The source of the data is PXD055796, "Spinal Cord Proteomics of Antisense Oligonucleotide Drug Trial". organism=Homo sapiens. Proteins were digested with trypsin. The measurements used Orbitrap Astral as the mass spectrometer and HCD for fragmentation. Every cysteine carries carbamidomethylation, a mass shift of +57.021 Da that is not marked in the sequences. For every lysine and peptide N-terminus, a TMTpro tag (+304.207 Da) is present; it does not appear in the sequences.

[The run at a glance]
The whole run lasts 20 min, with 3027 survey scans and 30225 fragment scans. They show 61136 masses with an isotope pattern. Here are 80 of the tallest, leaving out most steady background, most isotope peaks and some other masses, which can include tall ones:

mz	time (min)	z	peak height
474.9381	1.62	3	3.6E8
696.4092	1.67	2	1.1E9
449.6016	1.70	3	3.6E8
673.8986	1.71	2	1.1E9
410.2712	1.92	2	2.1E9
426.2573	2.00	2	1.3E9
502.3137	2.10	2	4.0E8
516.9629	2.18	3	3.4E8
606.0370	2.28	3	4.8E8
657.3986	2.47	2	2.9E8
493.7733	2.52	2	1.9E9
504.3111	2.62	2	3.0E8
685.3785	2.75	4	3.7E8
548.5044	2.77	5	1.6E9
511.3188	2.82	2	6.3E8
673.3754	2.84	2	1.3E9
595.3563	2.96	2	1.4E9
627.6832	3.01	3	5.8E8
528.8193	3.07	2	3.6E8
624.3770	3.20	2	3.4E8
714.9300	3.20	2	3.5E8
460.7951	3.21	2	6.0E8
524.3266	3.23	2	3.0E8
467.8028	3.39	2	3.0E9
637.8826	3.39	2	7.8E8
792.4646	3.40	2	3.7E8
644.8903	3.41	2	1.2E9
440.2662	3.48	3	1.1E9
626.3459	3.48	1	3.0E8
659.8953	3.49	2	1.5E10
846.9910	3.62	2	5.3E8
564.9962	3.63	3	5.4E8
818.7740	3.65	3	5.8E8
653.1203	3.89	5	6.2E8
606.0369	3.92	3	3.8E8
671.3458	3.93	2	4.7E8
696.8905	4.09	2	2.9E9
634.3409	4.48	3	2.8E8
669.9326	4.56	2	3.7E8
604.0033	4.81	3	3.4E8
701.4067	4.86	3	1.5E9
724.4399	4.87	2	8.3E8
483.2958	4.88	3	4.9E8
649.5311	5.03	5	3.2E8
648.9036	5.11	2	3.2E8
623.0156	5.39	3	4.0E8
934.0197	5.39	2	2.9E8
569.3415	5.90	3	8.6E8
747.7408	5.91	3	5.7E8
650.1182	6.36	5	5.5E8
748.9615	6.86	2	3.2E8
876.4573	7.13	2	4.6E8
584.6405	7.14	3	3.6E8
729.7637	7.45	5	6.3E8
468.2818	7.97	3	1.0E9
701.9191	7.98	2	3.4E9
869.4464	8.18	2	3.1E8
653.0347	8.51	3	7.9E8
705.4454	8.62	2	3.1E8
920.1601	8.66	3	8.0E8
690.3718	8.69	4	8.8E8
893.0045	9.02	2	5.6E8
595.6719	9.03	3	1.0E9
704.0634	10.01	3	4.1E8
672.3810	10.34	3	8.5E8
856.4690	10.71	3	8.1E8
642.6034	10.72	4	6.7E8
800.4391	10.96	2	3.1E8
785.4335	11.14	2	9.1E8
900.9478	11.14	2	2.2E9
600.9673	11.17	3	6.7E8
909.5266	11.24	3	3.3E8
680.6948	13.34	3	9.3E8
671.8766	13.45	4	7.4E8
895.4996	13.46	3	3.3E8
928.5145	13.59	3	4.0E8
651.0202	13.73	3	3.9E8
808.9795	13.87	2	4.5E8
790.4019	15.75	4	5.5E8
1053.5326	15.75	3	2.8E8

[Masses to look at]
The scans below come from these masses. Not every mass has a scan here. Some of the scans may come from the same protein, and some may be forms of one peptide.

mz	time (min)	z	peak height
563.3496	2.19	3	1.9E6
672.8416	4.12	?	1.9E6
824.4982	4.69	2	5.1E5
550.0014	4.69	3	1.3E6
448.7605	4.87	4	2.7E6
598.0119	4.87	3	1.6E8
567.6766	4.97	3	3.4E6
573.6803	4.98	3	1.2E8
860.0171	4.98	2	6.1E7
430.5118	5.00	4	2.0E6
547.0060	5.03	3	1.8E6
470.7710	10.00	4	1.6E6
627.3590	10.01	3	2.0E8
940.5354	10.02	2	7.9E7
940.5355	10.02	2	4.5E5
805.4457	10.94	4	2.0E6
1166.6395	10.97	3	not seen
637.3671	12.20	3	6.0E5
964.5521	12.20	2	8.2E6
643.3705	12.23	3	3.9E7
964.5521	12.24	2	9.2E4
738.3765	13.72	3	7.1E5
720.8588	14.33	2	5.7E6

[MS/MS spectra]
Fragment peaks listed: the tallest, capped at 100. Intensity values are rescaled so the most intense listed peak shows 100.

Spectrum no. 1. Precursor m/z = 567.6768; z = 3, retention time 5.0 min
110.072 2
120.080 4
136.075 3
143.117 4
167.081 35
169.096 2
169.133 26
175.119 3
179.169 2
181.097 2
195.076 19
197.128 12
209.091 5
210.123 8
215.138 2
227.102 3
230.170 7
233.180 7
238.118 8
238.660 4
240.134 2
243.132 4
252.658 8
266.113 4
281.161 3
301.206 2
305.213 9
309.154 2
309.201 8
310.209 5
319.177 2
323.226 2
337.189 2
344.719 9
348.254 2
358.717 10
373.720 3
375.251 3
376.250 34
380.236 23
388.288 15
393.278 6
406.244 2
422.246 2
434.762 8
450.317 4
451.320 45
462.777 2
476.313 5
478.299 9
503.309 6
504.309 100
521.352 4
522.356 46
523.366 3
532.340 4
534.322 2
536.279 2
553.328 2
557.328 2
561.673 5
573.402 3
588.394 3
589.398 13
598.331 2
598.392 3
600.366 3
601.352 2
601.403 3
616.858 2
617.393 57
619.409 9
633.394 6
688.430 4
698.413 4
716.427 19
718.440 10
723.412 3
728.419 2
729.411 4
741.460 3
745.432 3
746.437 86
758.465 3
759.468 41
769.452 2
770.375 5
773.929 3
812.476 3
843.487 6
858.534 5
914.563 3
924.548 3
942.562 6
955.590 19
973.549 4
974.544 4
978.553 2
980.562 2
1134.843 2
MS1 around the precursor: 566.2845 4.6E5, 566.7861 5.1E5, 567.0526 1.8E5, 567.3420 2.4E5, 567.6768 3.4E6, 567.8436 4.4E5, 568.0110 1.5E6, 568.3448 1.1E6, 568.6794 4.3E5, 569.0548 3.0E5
First choice: AQLEPVAS(-18.01)PAK [90%]
Peak annotations: 504.309 b2; 746.437 b4; 617.393 b3; 522.356 y2; 451.320 y1; 759.468 y5; 167.081 S(-18.01)P internal; 376.250 b1; 169.133 PV-CO internal; 380.236 y5²⁺; 955.590 y7; 589.398 a3; 197.128 PV internal; 718.440 a4; 305.213 tag ion; 344.719 y4²⁺; 619.409 y3; 478.299 y7²⁺; 238.118 AS(-18.01)P internal; 942.562 b6; 843.487 b5; 858.534 y6; 310.209 y3²⁺; 476.313 a2; 561.673 p-H2O³⁺; 209.091 EP-H2O internal; 688.430 y4; 243.132 LE internal; 729.411 b4-NH3; 600.366 b3-NH3; 741.460 y5-H2O; 924.548 b6-H2O; 227.102 EP internal; 914.563 a6; 728.419 b4-H2O; 309.154 AS(-18.01)PA internal; 169.096 PA internal; 240.134 VAS(-18.01) internal; 348.254 a1; 215.138 LE-CO internal

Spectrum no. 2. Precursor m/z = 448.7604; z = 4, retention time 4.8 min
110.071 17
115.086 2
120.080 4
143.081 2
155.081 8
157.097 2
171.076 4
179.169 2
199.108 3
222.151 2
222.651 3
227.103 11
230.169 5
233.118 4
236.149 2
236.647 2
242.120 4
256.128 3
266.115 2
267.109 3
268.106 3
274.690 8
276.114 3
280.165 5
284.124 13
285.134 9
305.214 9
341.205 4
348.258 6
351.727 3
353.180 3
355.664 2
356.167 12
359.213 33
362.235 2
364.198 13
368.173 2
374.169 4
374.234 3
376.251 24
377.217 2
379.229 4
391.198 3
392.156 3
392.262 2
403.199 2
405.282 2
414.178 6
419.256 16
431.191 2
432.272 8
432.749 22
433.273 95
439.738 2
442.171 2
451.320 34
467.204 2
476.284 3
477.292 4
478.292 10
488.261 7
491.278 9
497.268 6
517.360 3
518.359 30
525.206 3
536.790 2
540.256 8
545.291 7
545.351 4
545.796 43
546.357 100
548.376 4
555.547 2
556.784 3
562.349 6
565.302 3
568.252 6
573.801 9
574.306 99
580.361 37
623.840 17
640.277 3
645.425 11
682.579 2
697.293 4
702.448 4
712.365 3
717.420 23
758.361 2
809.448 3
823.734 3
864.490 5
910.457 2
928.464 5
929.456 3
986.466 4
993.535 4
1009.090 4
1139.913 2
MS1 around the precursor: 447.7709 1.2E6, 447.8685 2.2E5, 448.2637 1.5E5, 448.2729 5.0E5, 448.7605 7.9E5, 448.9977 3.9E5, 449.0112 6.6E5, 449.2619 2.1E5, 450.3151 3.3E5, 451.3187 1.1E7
First choice: AGLVGPEFHEK [99%]
Peak annotations: 546.357 b3; 574.306 y7²⁺; 433.273 b2; 545.796 y6²⁺; 580.361 y2; 451.320 y1; 359.213 y3²⁺; 518.359 a3; 376.251 b1; 717.420 y3; 432.749 y4²⁺; 623.840 y8²⁺; 110.071 imm. H; 364.198 y6³⁺; 284.124 GPE internal; 645.425 b4; 227.103 PE internal; 305.214 tag ion; 285.134 FH internal; 155.081 GP internal; 488.261 y5-H2O²⁺; 348.258 a1; 497.268 y5²⁺; 562.349 y2-H2O; 414.178 EFH internal; 864.490 y4; 702.448 b5; 120.080 imm. F; 374.169 PEF internal; 993.535 y5; 199.108 PE-CO internal; 565.302 y7-H2O²⁺; 267.109 HE internal; 640.277 PEFHE internal; 405.282 a2; 431.191 GPEF internal; 266.115 GPE-H2O internal; 157.097 VG internal; 536.790 y6-H2O²⁺

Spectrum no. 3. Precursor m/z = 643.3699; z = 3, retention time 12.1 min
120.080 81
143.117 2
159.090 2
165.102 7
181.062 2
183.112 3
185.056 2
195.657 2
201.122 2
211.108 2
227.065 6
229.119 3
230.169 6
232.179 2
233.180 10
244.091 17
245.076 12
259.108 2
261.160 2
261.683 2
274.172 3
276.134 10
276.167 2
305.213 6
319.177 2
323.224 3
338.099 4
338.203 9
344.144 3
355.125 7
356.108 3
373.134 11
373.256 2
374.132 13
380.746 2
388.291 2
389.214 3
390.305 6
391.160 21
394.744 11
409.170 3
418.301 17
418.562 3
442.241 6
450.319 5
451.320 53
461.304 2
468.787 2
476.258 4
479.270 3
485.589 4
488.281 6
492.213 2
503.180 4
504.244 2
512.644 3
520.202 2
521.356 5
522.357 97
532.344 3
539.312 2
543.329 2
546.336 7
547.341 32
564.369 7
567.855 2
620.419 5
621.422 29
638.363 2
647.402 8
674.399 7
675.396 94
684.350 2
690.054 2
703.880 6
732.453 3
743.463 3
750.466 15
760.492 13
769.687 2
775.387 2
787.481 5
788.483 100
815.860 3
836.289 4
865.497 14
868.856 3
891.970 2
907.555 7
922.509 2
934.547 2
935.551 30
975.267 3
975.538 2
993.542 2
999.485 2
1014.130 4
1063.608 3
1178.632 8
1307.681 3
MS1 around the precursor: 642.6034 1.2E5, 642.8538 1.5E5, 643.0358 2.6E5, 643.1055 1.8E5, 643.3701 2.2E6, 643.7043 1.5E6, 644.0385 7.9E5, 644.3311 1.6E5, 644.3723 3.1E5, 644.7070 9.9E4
First choice: LEQLFQDEVAK [99%]
Peak annotations: 788.483 b4; 522.357 y2; 675.396 b3; 120.080 imm. F; 451.320 y1; 547.341 b2; 935.551 b5; 621.422 y3; 391.160 FQD internal; 244.091 QD internal; 418.301 b1; 750.466 y4; 865.497 y5; 760.492 a4; 245.076 DE internal; 373.134 QDE internal; 276.134 FQ internal; 647.402 a3; 1178.632 b7; 355.125 QDE-H2O internal; 907.555 a5; 305.213 tag ion; 227.065 DE-H2O internal; 488.281 y6-H2O²⁺; 390.305 a1; 344.144 DEV internal; 1063.608 b6; 1307.681 b8; 732.453 y4-H2O; 229.119 EV internal; 520.202 FQDE internal; 504.244 LFQD internal; 993.542 y6; 201.122 EV-CO internal; 261.160 LF internal; 211.108 EV-H2O internal; 261.683 y2²⁺; 975.538 y6-H2O

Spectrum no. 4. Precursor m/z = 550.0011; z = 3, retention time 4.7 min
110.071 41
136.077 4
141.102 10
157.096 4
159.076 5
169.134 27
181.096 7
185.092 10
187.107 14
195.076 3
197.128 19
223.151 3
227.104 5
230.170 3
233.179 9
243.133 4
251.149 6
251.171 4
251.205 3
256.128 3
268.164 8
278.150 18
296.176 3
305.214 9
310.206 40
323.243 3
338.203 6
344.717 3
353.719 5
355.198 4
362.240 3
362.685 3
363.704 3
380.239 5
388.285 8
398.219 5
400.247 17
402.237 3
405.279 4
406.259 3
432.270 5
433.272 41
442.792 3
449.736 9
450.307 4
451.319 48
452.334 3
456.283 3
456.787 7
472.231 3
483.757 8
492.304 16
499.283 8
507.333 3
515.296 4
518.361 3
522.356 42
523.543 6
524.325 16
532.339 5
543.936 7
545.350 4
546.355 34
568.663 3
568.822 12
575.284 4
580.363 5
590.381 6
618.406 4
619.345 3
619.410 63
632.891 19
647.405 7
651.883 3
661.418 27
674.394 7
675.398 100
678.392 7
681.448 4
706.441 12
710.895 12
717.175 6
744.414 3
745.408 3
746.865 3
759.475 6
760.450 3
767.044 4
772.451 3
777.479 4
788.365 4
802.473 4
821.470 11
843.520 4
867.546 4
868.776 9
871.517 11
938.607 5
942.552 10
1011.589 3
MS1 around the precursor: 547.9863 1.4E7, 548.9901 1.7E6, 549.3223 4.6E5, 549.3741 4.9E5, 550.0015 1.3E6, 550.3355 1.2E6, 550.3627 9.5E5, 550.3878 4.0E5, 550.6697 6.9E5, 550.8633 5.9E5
Against scan 1, this peptide measures about 53.03 Da lighter. The peaks in common include scan 1's y1, y2, y3 and y3²⁺. Shifted by that mass, divided by the ion's charge: scan 1's y5 to 706.441 (y4 here), y5²⁺ to 353.719 (y4²⁺ here).
First choice: QLEPVASPAK [99%]
Peak annotations: 675.398 b3; 619.410 y3; 451.319 y1; 522.356 y2; 433.272 b1; 310.206 y3²⁺; 546.355 b2; 169.134 PV-CO internal; 197.128 PV internal; 706.441 y4; 871.517 b5; 942.552 b6; 185.092 SP internal; 305.214 tag ion; 268.164 PVA internal; 647.405 a3; 759.475 y5-H2O; 380.239 y5-H2O²⁺; 353.719 y4²⁺; 227.104 EP internal; 159.076 AS internal; 777.479 y5; 355.198 PVAS internal; 157.096 SP-CO internal; 405.279 a1; 243.133 LE internal; 843.520 a5; 1011.589 b7-H2O; 760.450 y5-NH3; 256.128 ASP internal; 518.361 a2; 772.451 b4; 344.717 y4-H2O²⁺

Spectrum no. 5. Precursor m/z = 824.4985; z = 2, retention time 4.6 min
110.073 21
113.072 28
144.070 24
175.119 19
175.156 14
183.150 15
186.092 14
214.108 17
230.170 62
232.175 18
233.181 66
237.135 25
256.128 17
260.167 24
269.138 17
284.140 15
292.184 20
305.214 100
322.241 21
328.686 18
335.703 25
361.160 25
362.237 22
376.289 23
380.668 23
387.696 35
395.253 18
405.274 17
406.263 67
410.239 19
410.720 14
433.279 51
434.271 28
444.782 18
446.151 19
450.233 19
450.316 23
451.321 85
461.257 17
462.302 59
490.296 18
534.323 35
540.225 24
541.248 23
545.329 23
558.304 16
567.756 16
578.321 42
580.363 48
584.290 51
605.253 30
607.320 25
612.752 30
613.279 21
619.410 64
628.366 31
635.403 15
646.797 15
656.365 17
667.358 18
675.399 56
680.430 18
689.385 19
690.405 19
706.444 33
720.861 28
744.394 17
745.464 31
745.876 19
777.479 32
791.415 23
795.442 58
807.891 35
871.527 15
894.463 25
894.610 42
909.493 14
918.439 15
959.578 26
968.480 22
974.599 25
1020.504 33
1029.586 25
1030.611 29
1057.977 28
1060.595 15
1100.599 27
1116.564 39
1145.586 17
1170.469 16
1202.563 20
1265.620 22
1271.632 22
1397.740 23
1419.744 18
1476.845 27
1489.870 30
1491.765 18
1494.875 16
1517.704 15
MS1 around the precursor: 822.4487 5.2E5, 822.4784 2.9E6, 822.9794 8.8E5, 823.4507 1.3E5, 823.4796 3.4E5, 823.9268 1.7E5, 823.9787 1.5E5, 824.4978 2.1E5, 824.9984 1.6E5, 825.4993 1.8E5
The same neutral mass as scan 4, in a different charge state and at about the same time. Shared peaks include that scan's b3, b5, y1, y3, y4 and y5.
First choice: QLEPVASPAK [80%]
Peak annotations: 305.214 tag ion; 451.321 y1; 619.410 y3; 675.399 b3; 706.444 y4; 777.479 y5; 1029.586 b7; 405.274 a1; 871.527 b5

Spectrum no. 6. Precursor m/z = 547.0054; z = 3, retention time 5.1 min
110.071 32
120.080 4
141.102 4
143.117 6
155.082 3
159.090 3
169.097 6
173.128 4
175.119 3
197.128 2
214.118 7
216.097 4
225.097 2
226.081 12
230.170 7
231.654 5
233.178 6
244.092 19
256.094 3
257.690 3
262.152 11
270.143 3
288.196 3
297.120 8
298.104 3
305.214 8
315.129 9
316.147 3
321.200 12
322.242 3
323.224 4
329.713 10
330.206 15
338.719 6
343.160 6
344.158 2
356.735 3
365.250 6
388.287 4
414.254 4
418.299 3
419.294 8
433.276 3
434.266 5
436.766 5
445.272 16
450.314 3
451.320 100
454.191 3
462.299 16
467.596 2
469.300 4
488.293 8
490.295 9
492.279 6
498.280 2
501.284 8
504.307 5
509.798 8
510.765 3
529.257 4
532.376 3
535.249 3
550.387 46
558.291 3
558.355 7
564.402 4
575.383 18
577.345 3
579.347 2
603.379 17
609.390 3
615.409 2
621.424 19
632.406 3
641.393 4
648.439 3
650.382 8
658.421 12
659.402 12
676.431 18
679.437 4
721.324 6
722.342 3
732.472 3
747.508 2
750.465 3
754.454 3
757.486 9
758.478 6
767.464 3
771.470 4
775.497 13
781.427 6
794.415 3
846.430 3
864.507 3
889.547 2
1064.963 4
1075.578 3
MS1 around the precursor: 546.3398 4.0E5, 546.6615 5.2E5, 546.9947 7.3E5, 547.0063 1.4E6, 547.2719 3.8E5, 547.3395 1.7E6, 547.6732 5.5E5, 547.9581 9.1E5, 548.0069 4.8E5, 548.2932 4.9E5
First choice: R(+0.98)LTVNEAVK [90%]
Peak annotations: 451.320 y1; 550.387 y2; 621.424 y3; 244.092 NE internal; 575.383 b2; 676.431 b3; 462.299 b1; 445.272 b5²⁺; 330.206 b3-NH3²⁺; 775.497 b4; 658.421 b3-H2O; 226.081 NE-H2O internal; 659.402 b3-NH3; 329.713 b3-H2O²⁺; 757.486 b4-H2O; 315.129 NEA internal; 501.284 b6-NH3²⁺; 297.120 NEA-H2O internal; 305.214 tag ion; 509.798 b6²⁺; 558.355 b2-NH3; 214.118 VN internal; 343.160 VNE internal; 338.719 b3²⁺; 758.478 b4-NH3; 231.654 b1²⁺; 436.766 b5-NH3²⁺; 216.097 NE-CO internal; 750.465 y4; 288.196 b2²⁺; 532.376 y2-H2O; 864.507 y5; 648.439 a3; 747.508 a4; 889.547 b5

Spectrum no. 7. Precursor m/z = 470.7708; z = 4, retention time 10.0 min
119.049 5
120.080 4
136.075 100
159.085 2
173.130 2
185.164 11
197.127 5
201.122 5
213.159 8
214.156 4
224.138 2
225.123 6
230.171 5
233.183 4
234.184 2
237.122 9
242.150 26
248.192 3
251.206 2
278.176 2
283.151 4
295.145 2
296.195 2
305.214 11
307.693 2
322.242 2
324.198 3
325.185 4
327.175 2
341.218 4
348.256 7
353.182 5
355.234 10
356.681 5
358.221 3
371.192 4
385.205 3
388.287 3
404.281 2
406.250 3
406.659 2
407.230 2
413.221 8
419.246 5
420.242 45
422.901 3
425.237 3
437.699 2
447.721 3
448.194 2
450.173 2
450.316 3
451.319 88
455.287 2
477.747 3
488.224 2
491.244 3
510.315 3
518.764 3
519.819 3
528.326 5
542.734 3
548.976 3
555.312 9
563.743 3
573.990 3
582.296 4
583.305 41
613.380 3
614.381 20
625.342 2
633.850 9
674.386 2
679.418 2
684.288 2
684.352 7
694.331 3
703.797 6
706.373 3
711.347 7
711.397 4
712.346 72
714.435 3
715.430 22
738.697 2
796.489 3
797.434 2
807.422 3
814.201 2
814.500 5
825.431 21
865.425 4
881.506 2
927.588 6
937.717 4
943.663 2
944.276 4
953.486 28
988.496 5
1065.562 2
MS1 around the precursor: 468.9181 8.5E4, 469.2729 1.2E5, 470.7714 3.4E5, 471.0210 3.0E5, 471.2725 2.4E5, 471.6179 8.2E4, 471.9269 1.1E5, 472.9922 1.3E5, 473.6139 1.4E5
First choice: DYELQLVTYK [99%]
Peak annotations: 136.075 imm. Y; 451.319 y1; 712.346 b3; 420.242 b1; 583.305 b2; 953.486 b5; 242.150 LQ internal; 715.430 y3; 825.431 b4; 614.381 y2; 185.164 LV-CO internal; 305.214 tag ion; 355.234 LQL internal; 555.312 a2; 213.159 LV internal; 684.352 a3; 927.588 y5; 353.182 ELQ-H2O internal; 814.500 y4; 201.122 VT internal; 528.326 y6²⁺; 341.218 QLV internal; 214.156 LQ-CO internal; 371.192 ELQ internal; 807.422 b4-H2O; 796.489 y4-H2O; 694.331 b3-H2O; 358.221 y3²⁺; 797.434 a4; 307.693 y2²⁺; 455.287 y5-H2O²⁺; 173.130 VT-CO internal

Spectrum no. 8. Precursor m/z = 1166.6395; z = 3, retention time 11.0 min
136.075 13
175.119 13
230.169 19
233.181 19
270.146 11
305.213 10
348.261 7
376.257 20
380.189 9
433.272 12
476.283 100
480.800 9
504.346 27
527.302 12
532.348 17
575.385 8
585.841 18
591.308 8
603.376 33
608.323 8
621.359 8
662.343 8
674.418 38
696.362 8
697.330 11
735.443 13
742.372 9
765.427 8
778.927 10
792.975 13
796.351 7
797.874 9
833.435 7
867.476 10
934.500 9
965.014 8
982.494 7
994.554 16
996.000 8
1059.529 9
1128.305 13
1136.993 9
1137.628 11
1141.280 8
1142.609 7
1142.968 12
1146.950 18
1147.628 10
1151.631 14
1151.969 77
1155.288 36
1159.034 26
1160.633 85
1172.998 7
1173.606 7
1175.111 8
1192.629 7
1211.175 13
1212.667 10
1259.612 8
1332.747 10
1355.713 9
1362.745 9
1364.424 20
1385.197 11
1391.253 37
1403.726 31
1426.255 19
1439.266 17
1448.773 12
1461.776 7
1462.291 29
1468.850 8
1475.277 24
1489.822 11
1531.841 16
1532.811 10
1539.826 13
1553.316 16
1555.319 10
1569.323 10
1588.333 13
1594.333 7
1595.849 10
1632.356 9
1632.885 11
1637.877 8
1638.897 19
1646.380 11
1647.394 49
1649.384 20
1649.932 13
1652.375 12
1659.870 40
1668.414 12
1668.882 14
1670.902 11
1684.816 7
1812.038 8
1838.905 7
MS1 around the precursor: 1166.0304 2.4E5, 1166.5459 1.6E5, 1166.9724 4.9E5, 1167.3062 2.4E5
First choice: AGVAAPATQVAQVTLQ(+0.98)SVQRRPELEDSTLR with an M+1 precursor [60%]; or AGVAAPATQVAQVTLQSVQ(+0.98)RRPELEDSTLR with an M+1 precursor [25%]
Peak annotations under the best match: 476.283 y4; 1160.633 p-NH3³⁺; 674.418 b5; 603.376 b4; 1403.726 y25-NH3²⁺; 504.346 a3; 376.257 b1; 532.348 b3; 1439.266 y26-NH3²⁺; 1668.882 y14-NH3; 175.119 y1; 1211.175 b21-NH3²⁺; 433.272 b2; 270.146 PAT internal; 305.213 tag ion; 1532.811 y28²⁺; 1332.747 b23²⁺; 1059.529 y9; 1468.850 b13; 608.323 y10²⁺; 1812.038 b16; 575.385 a4; 591.308 y5; 833.435 y7; 348.261 a1

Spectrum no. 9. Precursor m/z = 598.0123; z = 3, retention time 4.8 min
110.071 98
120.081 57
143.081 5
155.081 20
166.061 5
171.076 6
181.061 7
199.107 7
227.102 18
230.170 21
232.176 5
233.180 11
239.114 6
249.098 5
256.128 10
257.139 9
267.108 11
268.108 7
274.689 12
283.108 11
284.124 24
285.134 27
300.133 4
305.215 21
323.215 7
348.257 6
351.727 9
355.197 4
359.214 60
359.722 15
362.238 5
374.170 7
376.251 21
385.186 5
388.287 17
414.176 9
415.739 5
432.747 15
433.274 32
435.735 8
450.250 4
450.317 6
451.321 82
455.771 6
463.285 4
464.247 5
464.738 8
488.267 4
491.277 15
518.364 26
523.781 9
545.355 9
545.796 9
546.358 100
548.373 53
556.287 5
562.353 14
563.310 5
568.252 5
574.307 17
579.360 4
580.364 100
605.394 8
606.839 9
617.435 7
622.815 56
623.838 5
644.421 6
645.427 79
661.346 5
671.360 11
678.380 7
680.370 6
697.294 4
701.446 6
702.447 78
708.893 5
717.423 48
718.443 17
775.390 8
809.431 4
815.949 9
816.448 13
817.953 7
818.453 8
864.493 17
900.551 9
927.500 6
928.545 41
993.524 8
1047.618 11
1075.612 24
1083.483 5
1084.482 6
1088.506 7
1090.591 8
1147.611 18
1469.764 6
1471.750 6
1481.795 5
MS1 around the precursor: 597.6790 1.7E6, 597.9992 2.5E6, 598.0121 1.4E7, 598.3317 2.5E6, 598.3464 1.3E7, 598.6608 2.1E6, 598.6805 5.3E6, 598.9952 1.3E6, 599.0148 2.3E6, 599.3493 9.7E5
Same neutral mass as scan 2, at another charge and at about the same time. The peaks in common include that scan's y3, y3²⁺, y4, y4²⁺, y5, y6²⁺, y7²⁺ and y8²⁺.
First choice: AGLVGPEFHEK [99%]
Peak annotations: 546.358 b3; 580.364 y2; 110.071 imm. H; 451.321 y1; 645.427 b4; 702.447 b5; 359.214 y3²⁺; 120.081 imm. F; 717.423 y3; 928.545 b7; 433.274 b2; 285.134 FH internal; 518.364 a3; 284.124 GPE internal; 1075.612 b8; 376.251 b1; 305.215 tag ion; 155.081 GP internal; 1147.611 y7; 227.102 PE internal; 864.493 y4; 574.307 y7²⁺; 432.747 y4²⁺; 562.353 y2-H2O; 267.108 HE internal; 1047.618 a8; 671.360 b10²⁺; 257.139 FH-CO internal; 414.176 EFH internal; 545.796 y6²⁺; 606.839 b9²⁺; 900.551 a7; 993.524 y5; 1090.591 y6; 617.435 a4; 374.170 PEF internal; 199.107 PE-CO internal; 239.114 HE-CO internal; 348.257 a1; 249.098 HE-H2O internal; 623.838 y8²⁺; 708.893 y10²⁺; 488.267 y5-H2O²⁺

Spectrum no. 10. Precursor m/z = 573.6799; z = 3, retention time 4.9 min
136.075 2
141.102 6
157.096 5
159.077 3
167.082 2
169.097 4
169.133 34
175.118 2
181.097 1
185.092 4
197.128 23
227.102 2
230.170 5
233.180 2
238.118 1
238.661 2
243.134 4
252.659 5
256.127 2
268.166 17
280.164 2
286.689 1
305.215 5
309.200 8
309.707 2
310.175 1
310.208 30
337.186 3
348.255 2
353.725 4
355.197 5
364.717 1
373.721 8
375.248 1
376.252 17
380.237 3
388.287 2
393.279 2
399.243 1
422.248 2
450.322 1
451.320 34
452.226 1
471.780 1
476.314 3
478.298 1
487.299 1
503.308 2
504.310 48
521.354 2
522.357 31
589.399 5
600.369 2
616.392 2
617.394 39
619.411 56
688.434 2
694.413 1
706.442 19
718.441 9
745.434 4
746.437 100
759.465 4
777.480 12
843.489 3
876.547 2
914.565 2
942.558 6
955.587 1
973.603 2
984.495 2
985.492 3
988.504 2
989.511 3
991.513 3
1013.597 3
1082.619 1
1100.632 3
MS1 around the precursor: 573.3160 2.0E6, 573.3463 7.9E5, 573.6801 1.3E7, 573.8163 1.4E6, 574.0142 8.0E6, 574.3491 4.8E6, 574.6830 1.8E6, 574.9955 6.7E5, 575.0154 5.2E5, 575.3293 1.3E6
Against scan 1, the neutral mass is about 18.01 Da heavier. The peaks in common include scan 1's b3, b4, b5, b6, y1, y2, y3 and y3²⁺. Shifted by that mass, divided by the ion's charge: that scan's y4 to 706.442, y4²⁺ to 353.725, y5 to 777.480, y6 to 876.547, y7 to 973.603.
First choice: AQLEPVASPAK [99%]
Peak annotations: 746.437 b4; 619.411 y3; 504.310 b2; 617.394 b3; 169.133 PV-CO internal; 451.320 y1; 522.357 y2; 310.208 y3²⁺; 197.128 PV internal; 706.442 y4; 268.166 PVA internal; 376.252 b1; 777.480 y5; 718.441 a4; 942.558 b6; 141.102 PA-CO internal; 305.215 tag ion; 355.197 PVAS internal; 589.399 a3; 157.096 SP-CO internal; 169.097 PA internal; 185.092 SP internal; 759.465 y5-H2O; 243.134 LE internal; 353.725 y4²⁺; 476.314 a2; 1100.632 b8; 1013.597 b7; 843.489 b5; 380.237 y5-H2O²⁺; 159.077 AS internal; 600.369 b3-NH3; 973.603 y7; 914.565 a6; 876.547 y6; 348.255 a1; 227.102 EP internal; 256.127 ASP internal; 167.082 SP-H2O internal; 688.434 y4-H2O; 487.299 y7²⁺; 955.587 y7-H2O; 238.118 ASP-H2O internal; 1082.619 b8-H2O; 478.298 y7-H2O²⁺

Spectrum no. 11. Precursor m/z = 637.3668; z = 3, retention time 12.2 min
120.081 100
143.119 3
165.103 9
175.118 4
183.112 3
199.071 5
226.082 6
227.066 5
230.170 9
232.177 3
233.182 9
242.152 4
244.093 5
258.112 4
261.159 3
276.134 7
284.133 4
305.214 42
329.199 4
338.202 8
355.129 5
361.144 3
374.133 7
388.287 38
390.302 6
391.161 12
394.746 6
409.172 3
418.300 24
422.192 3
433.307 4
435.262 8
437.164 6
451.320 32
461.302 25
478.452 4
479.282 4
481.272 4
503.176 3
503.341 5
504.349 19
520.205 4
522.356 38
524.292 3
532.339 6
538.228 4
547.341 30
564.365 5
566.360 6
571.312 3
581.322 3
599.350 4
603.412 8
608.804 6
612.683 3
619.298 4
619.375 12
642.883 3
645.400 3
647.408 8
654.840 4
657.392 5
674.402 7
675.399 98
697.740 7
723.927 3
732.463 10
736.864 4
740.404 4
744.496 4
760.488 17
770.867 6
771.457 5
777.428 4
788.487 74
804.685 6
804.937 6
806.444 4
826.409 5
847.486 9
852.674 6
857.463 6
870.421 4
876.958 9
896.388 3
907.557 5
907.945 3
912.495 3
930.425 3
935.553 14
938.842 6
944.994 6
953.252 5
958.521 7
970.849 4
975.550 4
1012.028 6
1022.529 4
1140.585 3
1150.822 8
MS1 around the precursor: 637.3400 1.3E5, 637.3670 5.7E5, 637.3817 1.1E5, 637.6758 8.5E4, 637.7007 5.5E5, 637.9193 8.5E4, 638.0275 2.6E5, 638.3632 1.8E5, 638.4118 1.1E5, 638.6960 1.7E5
First choice: LEQLFQDE(-18.01)VAK [50%]; or LEQLFQD(-18.01)EVAK [25%]
Positional isomers that this scan does not fully resolve.
Peak annotations under the best match: 120.081 imm. F; 675.399 b3; 788.487 b4; 305.214 tag ion; 522.356 y2; 451.320 y1; 547.341 b2; 418.300 b1; 504.349 y2-H2O; 760.488 a4; 935.553 b5; 391.161 FQD internal; 732.463 y4; 847.486 y5; 647.408 a3; 603.412 y3-H2O; 958.521 y6-NH3; 276.134 FQ internal; 390.302 a1; 199.071 DE(-18.01)-CO internal; 907.557 a5; 244.093 QD internal; 227.066 DE(-18.01) internal; 657.392 b3-H2O; 771.457 b4-NH3; 433.307 y1-H2O; 975.550 y6; 242.152 QL internal; 261.159 LF internal

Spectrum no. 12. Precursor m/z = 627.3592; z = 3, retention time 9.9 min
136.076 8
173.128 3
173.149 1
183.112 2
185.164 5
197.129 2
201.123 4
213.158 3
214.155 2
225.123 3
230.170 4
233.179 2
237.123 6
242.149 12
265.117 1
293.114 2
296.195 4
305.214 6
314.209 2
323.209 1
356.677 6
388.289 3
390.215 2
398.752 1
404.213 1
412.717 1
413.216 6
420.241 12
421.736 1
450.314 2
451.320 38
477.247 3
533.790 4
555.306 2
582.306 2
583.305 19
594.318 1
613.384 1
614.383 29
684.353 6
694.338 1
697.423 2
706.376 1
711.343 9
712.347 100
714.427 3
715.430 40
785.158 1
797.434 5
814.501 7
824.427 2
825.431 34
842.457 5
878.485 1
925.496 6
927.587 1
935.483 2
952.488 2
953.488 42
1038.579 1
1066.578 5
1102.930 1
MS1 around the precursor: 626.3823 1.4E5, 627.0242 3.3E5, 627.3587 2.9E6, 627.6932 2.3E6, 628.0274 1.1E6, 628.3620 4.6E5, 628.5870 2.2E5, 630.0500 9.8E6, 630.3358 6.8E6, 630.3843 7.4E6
Same neutral mass as scan 7, in a different charge state and at about the same time. Recurring here: that scan's b3, b4, b5, y1, y2, y3, y4 and y5.
First choice: DYELQLVTYK [99%]
Peak annotations: 712.347 b3; 953.488 b5; 715.430 y3; 451.320 y1; 825.431 b4; 614.383 y2; 583.305 b2; 242.149 LQ internal; 420.241 b1; 136.076 imm. Y; 814.501 y4; 684.353 a3; 925.496 a5; 237.123 TY-CO internal; 305.214 tag ion; 797.434 a4; 1066.578 b6; 185.164 LV-CO internal; 201.123 VT internal; 296.195 LVT-H2O internal; 213.158 LV internal; 173.128 VT-CO internal; 214.155 LQ-CO internal; 555.306 a2; 314.209 LVT internal; 183.112 VT-H2O internal; 697.423 y3-H2O; 293.114 YE internal; 935.483 b5-H2O; 694.338 b3-H2O; 927.587 y5; 1038.579 a6; 265.117 TY internal; 398.752 y4-H2O²⁺

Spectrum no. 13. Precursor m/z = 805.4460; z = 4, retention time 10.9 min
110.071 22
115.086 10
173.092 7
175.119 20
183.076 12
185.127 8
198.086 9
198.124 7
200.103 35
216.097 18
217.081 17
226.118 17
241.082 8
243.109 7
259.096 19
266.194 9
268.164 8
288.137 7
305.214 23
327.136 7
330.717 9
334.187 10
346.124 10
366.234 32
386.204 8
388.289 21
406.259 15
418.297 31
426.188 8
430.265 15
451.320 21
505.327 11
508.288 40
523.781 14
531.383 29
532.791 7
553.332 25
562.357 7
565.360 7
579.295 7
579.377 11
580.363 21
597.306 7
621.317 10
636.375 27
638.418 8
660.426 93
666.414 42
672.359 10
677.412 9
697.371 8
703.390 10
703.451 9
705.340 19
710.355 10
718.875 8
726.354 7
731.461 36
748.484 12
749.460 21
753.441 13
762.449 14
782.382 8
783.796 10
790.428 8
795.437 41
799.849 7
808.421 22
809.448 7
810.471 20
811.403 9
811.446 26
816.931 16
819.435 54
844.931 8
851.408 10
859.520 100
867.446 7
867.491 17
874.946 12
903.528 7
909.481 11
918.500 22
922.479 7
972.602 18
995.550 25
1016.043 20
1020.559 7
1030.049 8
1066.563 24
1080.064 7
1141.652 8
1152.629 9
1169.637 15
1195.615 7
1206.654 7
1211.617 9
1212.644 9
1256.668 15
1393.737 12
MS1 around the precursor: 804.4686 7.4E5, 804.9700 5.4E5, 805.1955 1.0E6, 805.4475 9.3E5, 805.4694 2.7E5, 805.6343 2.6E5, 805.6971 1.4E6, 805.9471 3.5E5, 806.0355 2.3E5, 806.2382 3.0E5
First choice: LLEAQIATGGVIDPVHSHRVPVDVAYR with an M+2 precursor [90%]
Peak annotations: 859.520 b5; 660.426 b3; 819.435 y7; 508.288 y4; 731.461 b4; 418.297 b1; 531.383 b2; 305.214 tag ion; 110.071 imm. H; 918.500 y8; 175.119 y1; 972.602 b6; 216.097 TGG internal; 672.359 y25⁴⁺; 334.187 PVH internal; 198.086 TGG-H2O internal

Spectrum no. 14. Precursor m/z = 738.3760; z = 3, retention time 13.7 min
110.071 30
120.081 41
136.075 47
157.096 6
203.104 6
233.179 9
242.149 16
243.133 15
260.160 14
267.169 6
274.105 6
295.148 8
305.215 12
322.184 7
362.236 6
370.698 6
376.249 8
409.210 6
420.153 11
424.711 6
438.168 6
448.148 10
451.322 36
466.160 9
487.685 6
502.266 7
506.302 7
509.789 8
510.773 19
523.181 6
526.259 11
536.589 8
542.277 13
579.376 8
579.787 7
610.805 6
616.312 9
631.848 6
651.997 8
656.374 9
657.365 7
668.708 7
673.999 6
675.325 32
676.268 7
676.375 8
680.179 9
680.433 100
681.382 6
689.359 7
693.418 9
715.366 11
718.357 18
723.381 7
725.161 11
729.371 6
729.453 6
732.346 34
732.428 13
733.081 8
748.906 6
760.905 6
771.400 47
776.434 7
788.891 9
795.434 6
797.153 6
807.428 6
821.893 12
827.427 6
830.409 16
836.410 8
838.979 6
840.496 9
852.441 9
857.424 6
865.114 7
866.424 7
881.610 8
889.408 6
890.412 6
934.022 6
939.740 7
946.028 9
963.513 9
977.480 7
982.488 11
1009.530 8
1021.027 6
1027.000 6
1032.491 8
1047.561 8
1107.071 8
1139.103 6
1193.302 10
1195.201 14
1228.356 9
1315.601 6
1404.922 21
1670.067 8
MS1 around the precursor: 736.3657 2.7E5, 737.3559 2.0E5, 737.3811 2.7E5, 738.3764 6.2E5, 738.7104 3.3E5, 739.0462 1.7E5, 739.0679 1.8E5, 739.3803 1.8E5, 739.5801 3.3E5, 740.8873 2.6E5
First choice: GFFDPNTHENLTYLQL [99%]
Peak annotations: 771.400 b4; 136.075 imm. Y; 120.081 imm. F; 732.346 b10²⁺; 675.325 b9²⁺; 110.071 imm. H; 242.149 y2-H2O; 830.409 b12-H2O²⁺; 243.133 y2-NH3; 260.160 y2; 732.428 y6-H2O; 305.215 tag ion; 982.488 b6; 656.374 b3; 788.891 b11²⁺; 616.312 y10²⁺; 977.480 b14²⁺; 610.805 b8²⁺; 362.236 b1

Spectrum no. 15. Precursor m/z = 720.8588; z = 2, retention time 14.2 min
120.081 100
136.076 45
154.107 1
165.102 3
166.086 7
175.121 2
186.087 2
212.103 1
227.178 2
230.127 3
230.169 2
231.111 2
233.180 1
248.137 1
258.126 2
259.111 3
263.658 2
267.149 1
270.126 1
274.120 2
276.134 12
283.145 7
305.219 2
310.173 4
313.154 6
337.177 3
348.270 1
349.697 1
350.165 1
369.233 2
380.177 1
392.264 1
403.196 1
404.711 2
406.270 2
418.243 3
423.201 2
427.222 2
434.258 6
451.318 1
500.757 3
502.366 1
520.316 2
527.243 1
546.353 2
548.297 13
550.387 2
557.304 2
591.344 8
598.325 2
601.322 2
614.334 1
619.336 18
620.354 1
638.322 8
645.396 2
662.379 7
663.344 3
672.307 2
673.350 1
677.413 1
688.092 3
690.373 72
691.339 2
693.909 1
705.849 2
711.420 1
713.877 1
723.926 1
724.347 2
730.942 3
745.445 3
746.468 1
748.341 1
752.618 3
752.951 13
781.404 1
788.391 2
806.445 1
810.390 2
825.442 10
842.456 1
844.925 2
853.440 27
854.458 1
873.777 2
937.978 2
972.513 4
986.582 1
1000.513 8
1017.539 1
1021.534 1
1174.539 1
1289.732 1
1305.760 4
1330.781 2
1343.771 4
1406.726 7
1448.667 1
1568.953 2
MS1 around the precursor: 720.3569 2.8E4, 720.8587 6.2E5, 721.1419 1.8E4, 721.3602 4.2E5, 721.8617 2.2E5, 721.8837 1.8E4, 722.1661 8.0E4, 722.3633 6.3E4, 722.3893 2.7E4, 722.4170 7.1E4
First choice: ENAAYFQFF [99%]
Peak annotations: 120.081 imm. F; 690.373 b4; 136.076 imm. Y; 853.440 b5; 619.336 b3; 548.297 b2; 276.134 FQ internal; 825.442 a5; 1000.513 b6; 591.344 a3; 166.086 y1; 662.379 a4; 313.154 y2; 434.258 b1; 972.513 a6; 423.201 y3-H2O; 186.087 NA internal; 601.322 b3-H2O; 673.350 b4-NH3; 248.137 FQ-CO internal

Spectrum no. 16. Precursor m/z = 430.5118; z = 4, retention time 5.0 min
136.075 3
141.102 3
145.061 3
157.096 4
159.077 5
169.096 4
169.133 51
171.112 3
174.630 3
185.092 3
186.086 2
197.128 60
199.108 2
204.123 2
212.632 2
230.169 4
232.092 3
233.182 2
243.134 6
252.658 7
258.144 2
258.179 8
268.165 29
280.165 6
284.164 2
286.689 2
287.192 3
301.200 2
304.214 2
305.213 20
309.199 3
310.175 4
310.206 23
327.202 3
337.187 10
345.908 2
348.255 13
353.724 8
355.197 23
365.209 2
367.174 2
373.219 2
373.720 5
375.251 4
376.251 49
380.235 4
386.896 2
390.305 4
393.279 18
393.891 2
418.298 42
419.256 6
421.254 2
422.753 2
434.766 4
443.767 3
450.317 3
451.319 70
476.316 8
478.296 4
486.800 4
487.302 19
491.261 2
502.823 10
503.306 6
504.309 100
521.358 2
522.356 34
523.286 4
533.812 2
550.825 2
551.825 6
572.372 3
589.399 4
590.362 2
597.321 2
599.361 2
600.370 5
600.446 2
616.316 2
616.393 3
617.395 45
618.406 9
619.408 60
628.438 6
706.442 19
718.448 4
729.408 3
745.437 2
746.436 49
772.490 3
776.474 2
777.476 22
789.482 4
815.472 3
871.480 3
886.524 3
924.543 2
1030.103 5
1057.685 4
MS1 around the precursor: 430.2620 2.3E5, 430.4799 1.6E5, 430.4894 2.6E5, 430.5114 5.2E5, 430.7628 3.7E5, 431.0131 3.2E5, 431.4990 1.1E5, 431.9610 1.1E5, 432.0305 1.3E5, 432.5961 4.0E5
The same neutral mass as scan 10, in a different charge state and at about the same time. The peaks in common include scan 10's y1, y2, y3, y3²⁺, y4, y4²⁺, y5 and y7²⁺.
First choice: AQLEPVASPAK [99%]
Peak annotations: 504.309 b2; 451.319 y1; 197.128 PV internal; 619.408 y3; 169.133 PV-CO internal; 746.436 b4; 376.251 b1; 617.395 b3; 522.356 y2; 268.165 PVA internal; 355.197 PVAS internal; 310.206 y3²⁺; 777.476 y5; 305.213 tag ion; 706.442 y4; 487.302 y7²⁺; 348.255 a1; 476.316 a2; 353.724 y4²⁺; 551.825 y8²⁺; 243.134 LE internal; 159.077 AS internal; 600.370 b3-NH3; 169.096 PA internal; 157.096 SP-CO internal; 523.286 PVASPA internal; 589.399 a3; 380.235 y5-H2O²⁺; 478.296 y7-H2O²⁺; 141.102 PA-CO internal; 729.408 b4-NH3; 185.092 SP internal; 171.112 VA internal; 924.543 b6-H2O; 258.144 VAS internal; 599.361 y9-H2O²⁺

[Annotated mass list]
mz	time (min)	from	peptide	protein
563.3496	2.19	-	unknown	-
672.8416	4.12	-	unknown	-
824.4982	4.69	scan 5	QLEPVASPAK (uncertain)	PLEC, if the peptide is right
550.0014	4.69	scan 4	QLEPVASPAK	PLEC
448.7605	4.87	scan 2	AGLVGPEFHEK	PLEC
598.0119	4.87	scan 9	AGLVGPEFHEK	PLEC
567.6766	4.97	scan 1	AQLEPVAS(-18.01)PAK	PLEC
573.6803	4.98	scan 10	AQLEPVASPAK	PLEC
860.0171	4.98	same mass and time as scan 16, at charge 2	AQLEPVASPAK	PLEC
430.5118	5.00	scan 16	AQLEPVASPAK	PLEC
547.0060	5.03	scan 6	R(+0.98)LTVNEAVK	PLEC
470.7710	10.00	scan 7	DYELQLVTYK	PLEC
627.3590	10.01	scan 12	DYELQLVTYK	PLEC
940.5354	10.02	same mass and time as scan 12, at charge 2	DYELQLVTYK	PLEC
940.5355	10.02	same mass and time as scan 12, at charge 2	DYELQLVTYK	PLEC
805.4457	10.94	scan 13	LLEAQIATGGVIDPVHSHRVPVDVAYR with an M+2 precursor	PLEC (or a close relative)
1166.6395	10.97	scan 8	AGVAAPATQVAQVTLQ(+0.98)SVQRRPELEDSTLR with an M+1 precursor (uncertain)	PLEC
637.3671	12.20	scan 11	LEQLFQDE(-18.01)VAK (only a guess)	PLEC, if the peptide is right
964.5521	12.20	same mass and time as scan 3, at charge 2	LEQLFQDEVAK	PLEC
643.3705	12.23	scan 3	LEQLFQDEVAK	PLEC
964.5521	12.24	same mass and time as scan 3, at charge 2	LEQLFQDEVAK	PLEC
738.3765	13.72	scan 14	GFFDPNTHENLTYLQL	PLEC (or a close relative)
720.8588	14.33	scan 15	ENAAYFQFF	PLEC (or a close relative)

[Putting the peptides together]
- Scans 1, 2, 3, 4, 6, 7, 8, 9, 10, 12, 13, 14, 15 and 16: 10 peptides of Plectin (PLEC, Q15149). These scans cover residues 631-660, 857-865, 1418-1438, 2653-2663, 2884-2892, 2942-2968, 2989-3004 and 3221-3231 of its 4684 residues. 3 of the peptides could also come from a close relative. Scans 5 and 11 may belong here too.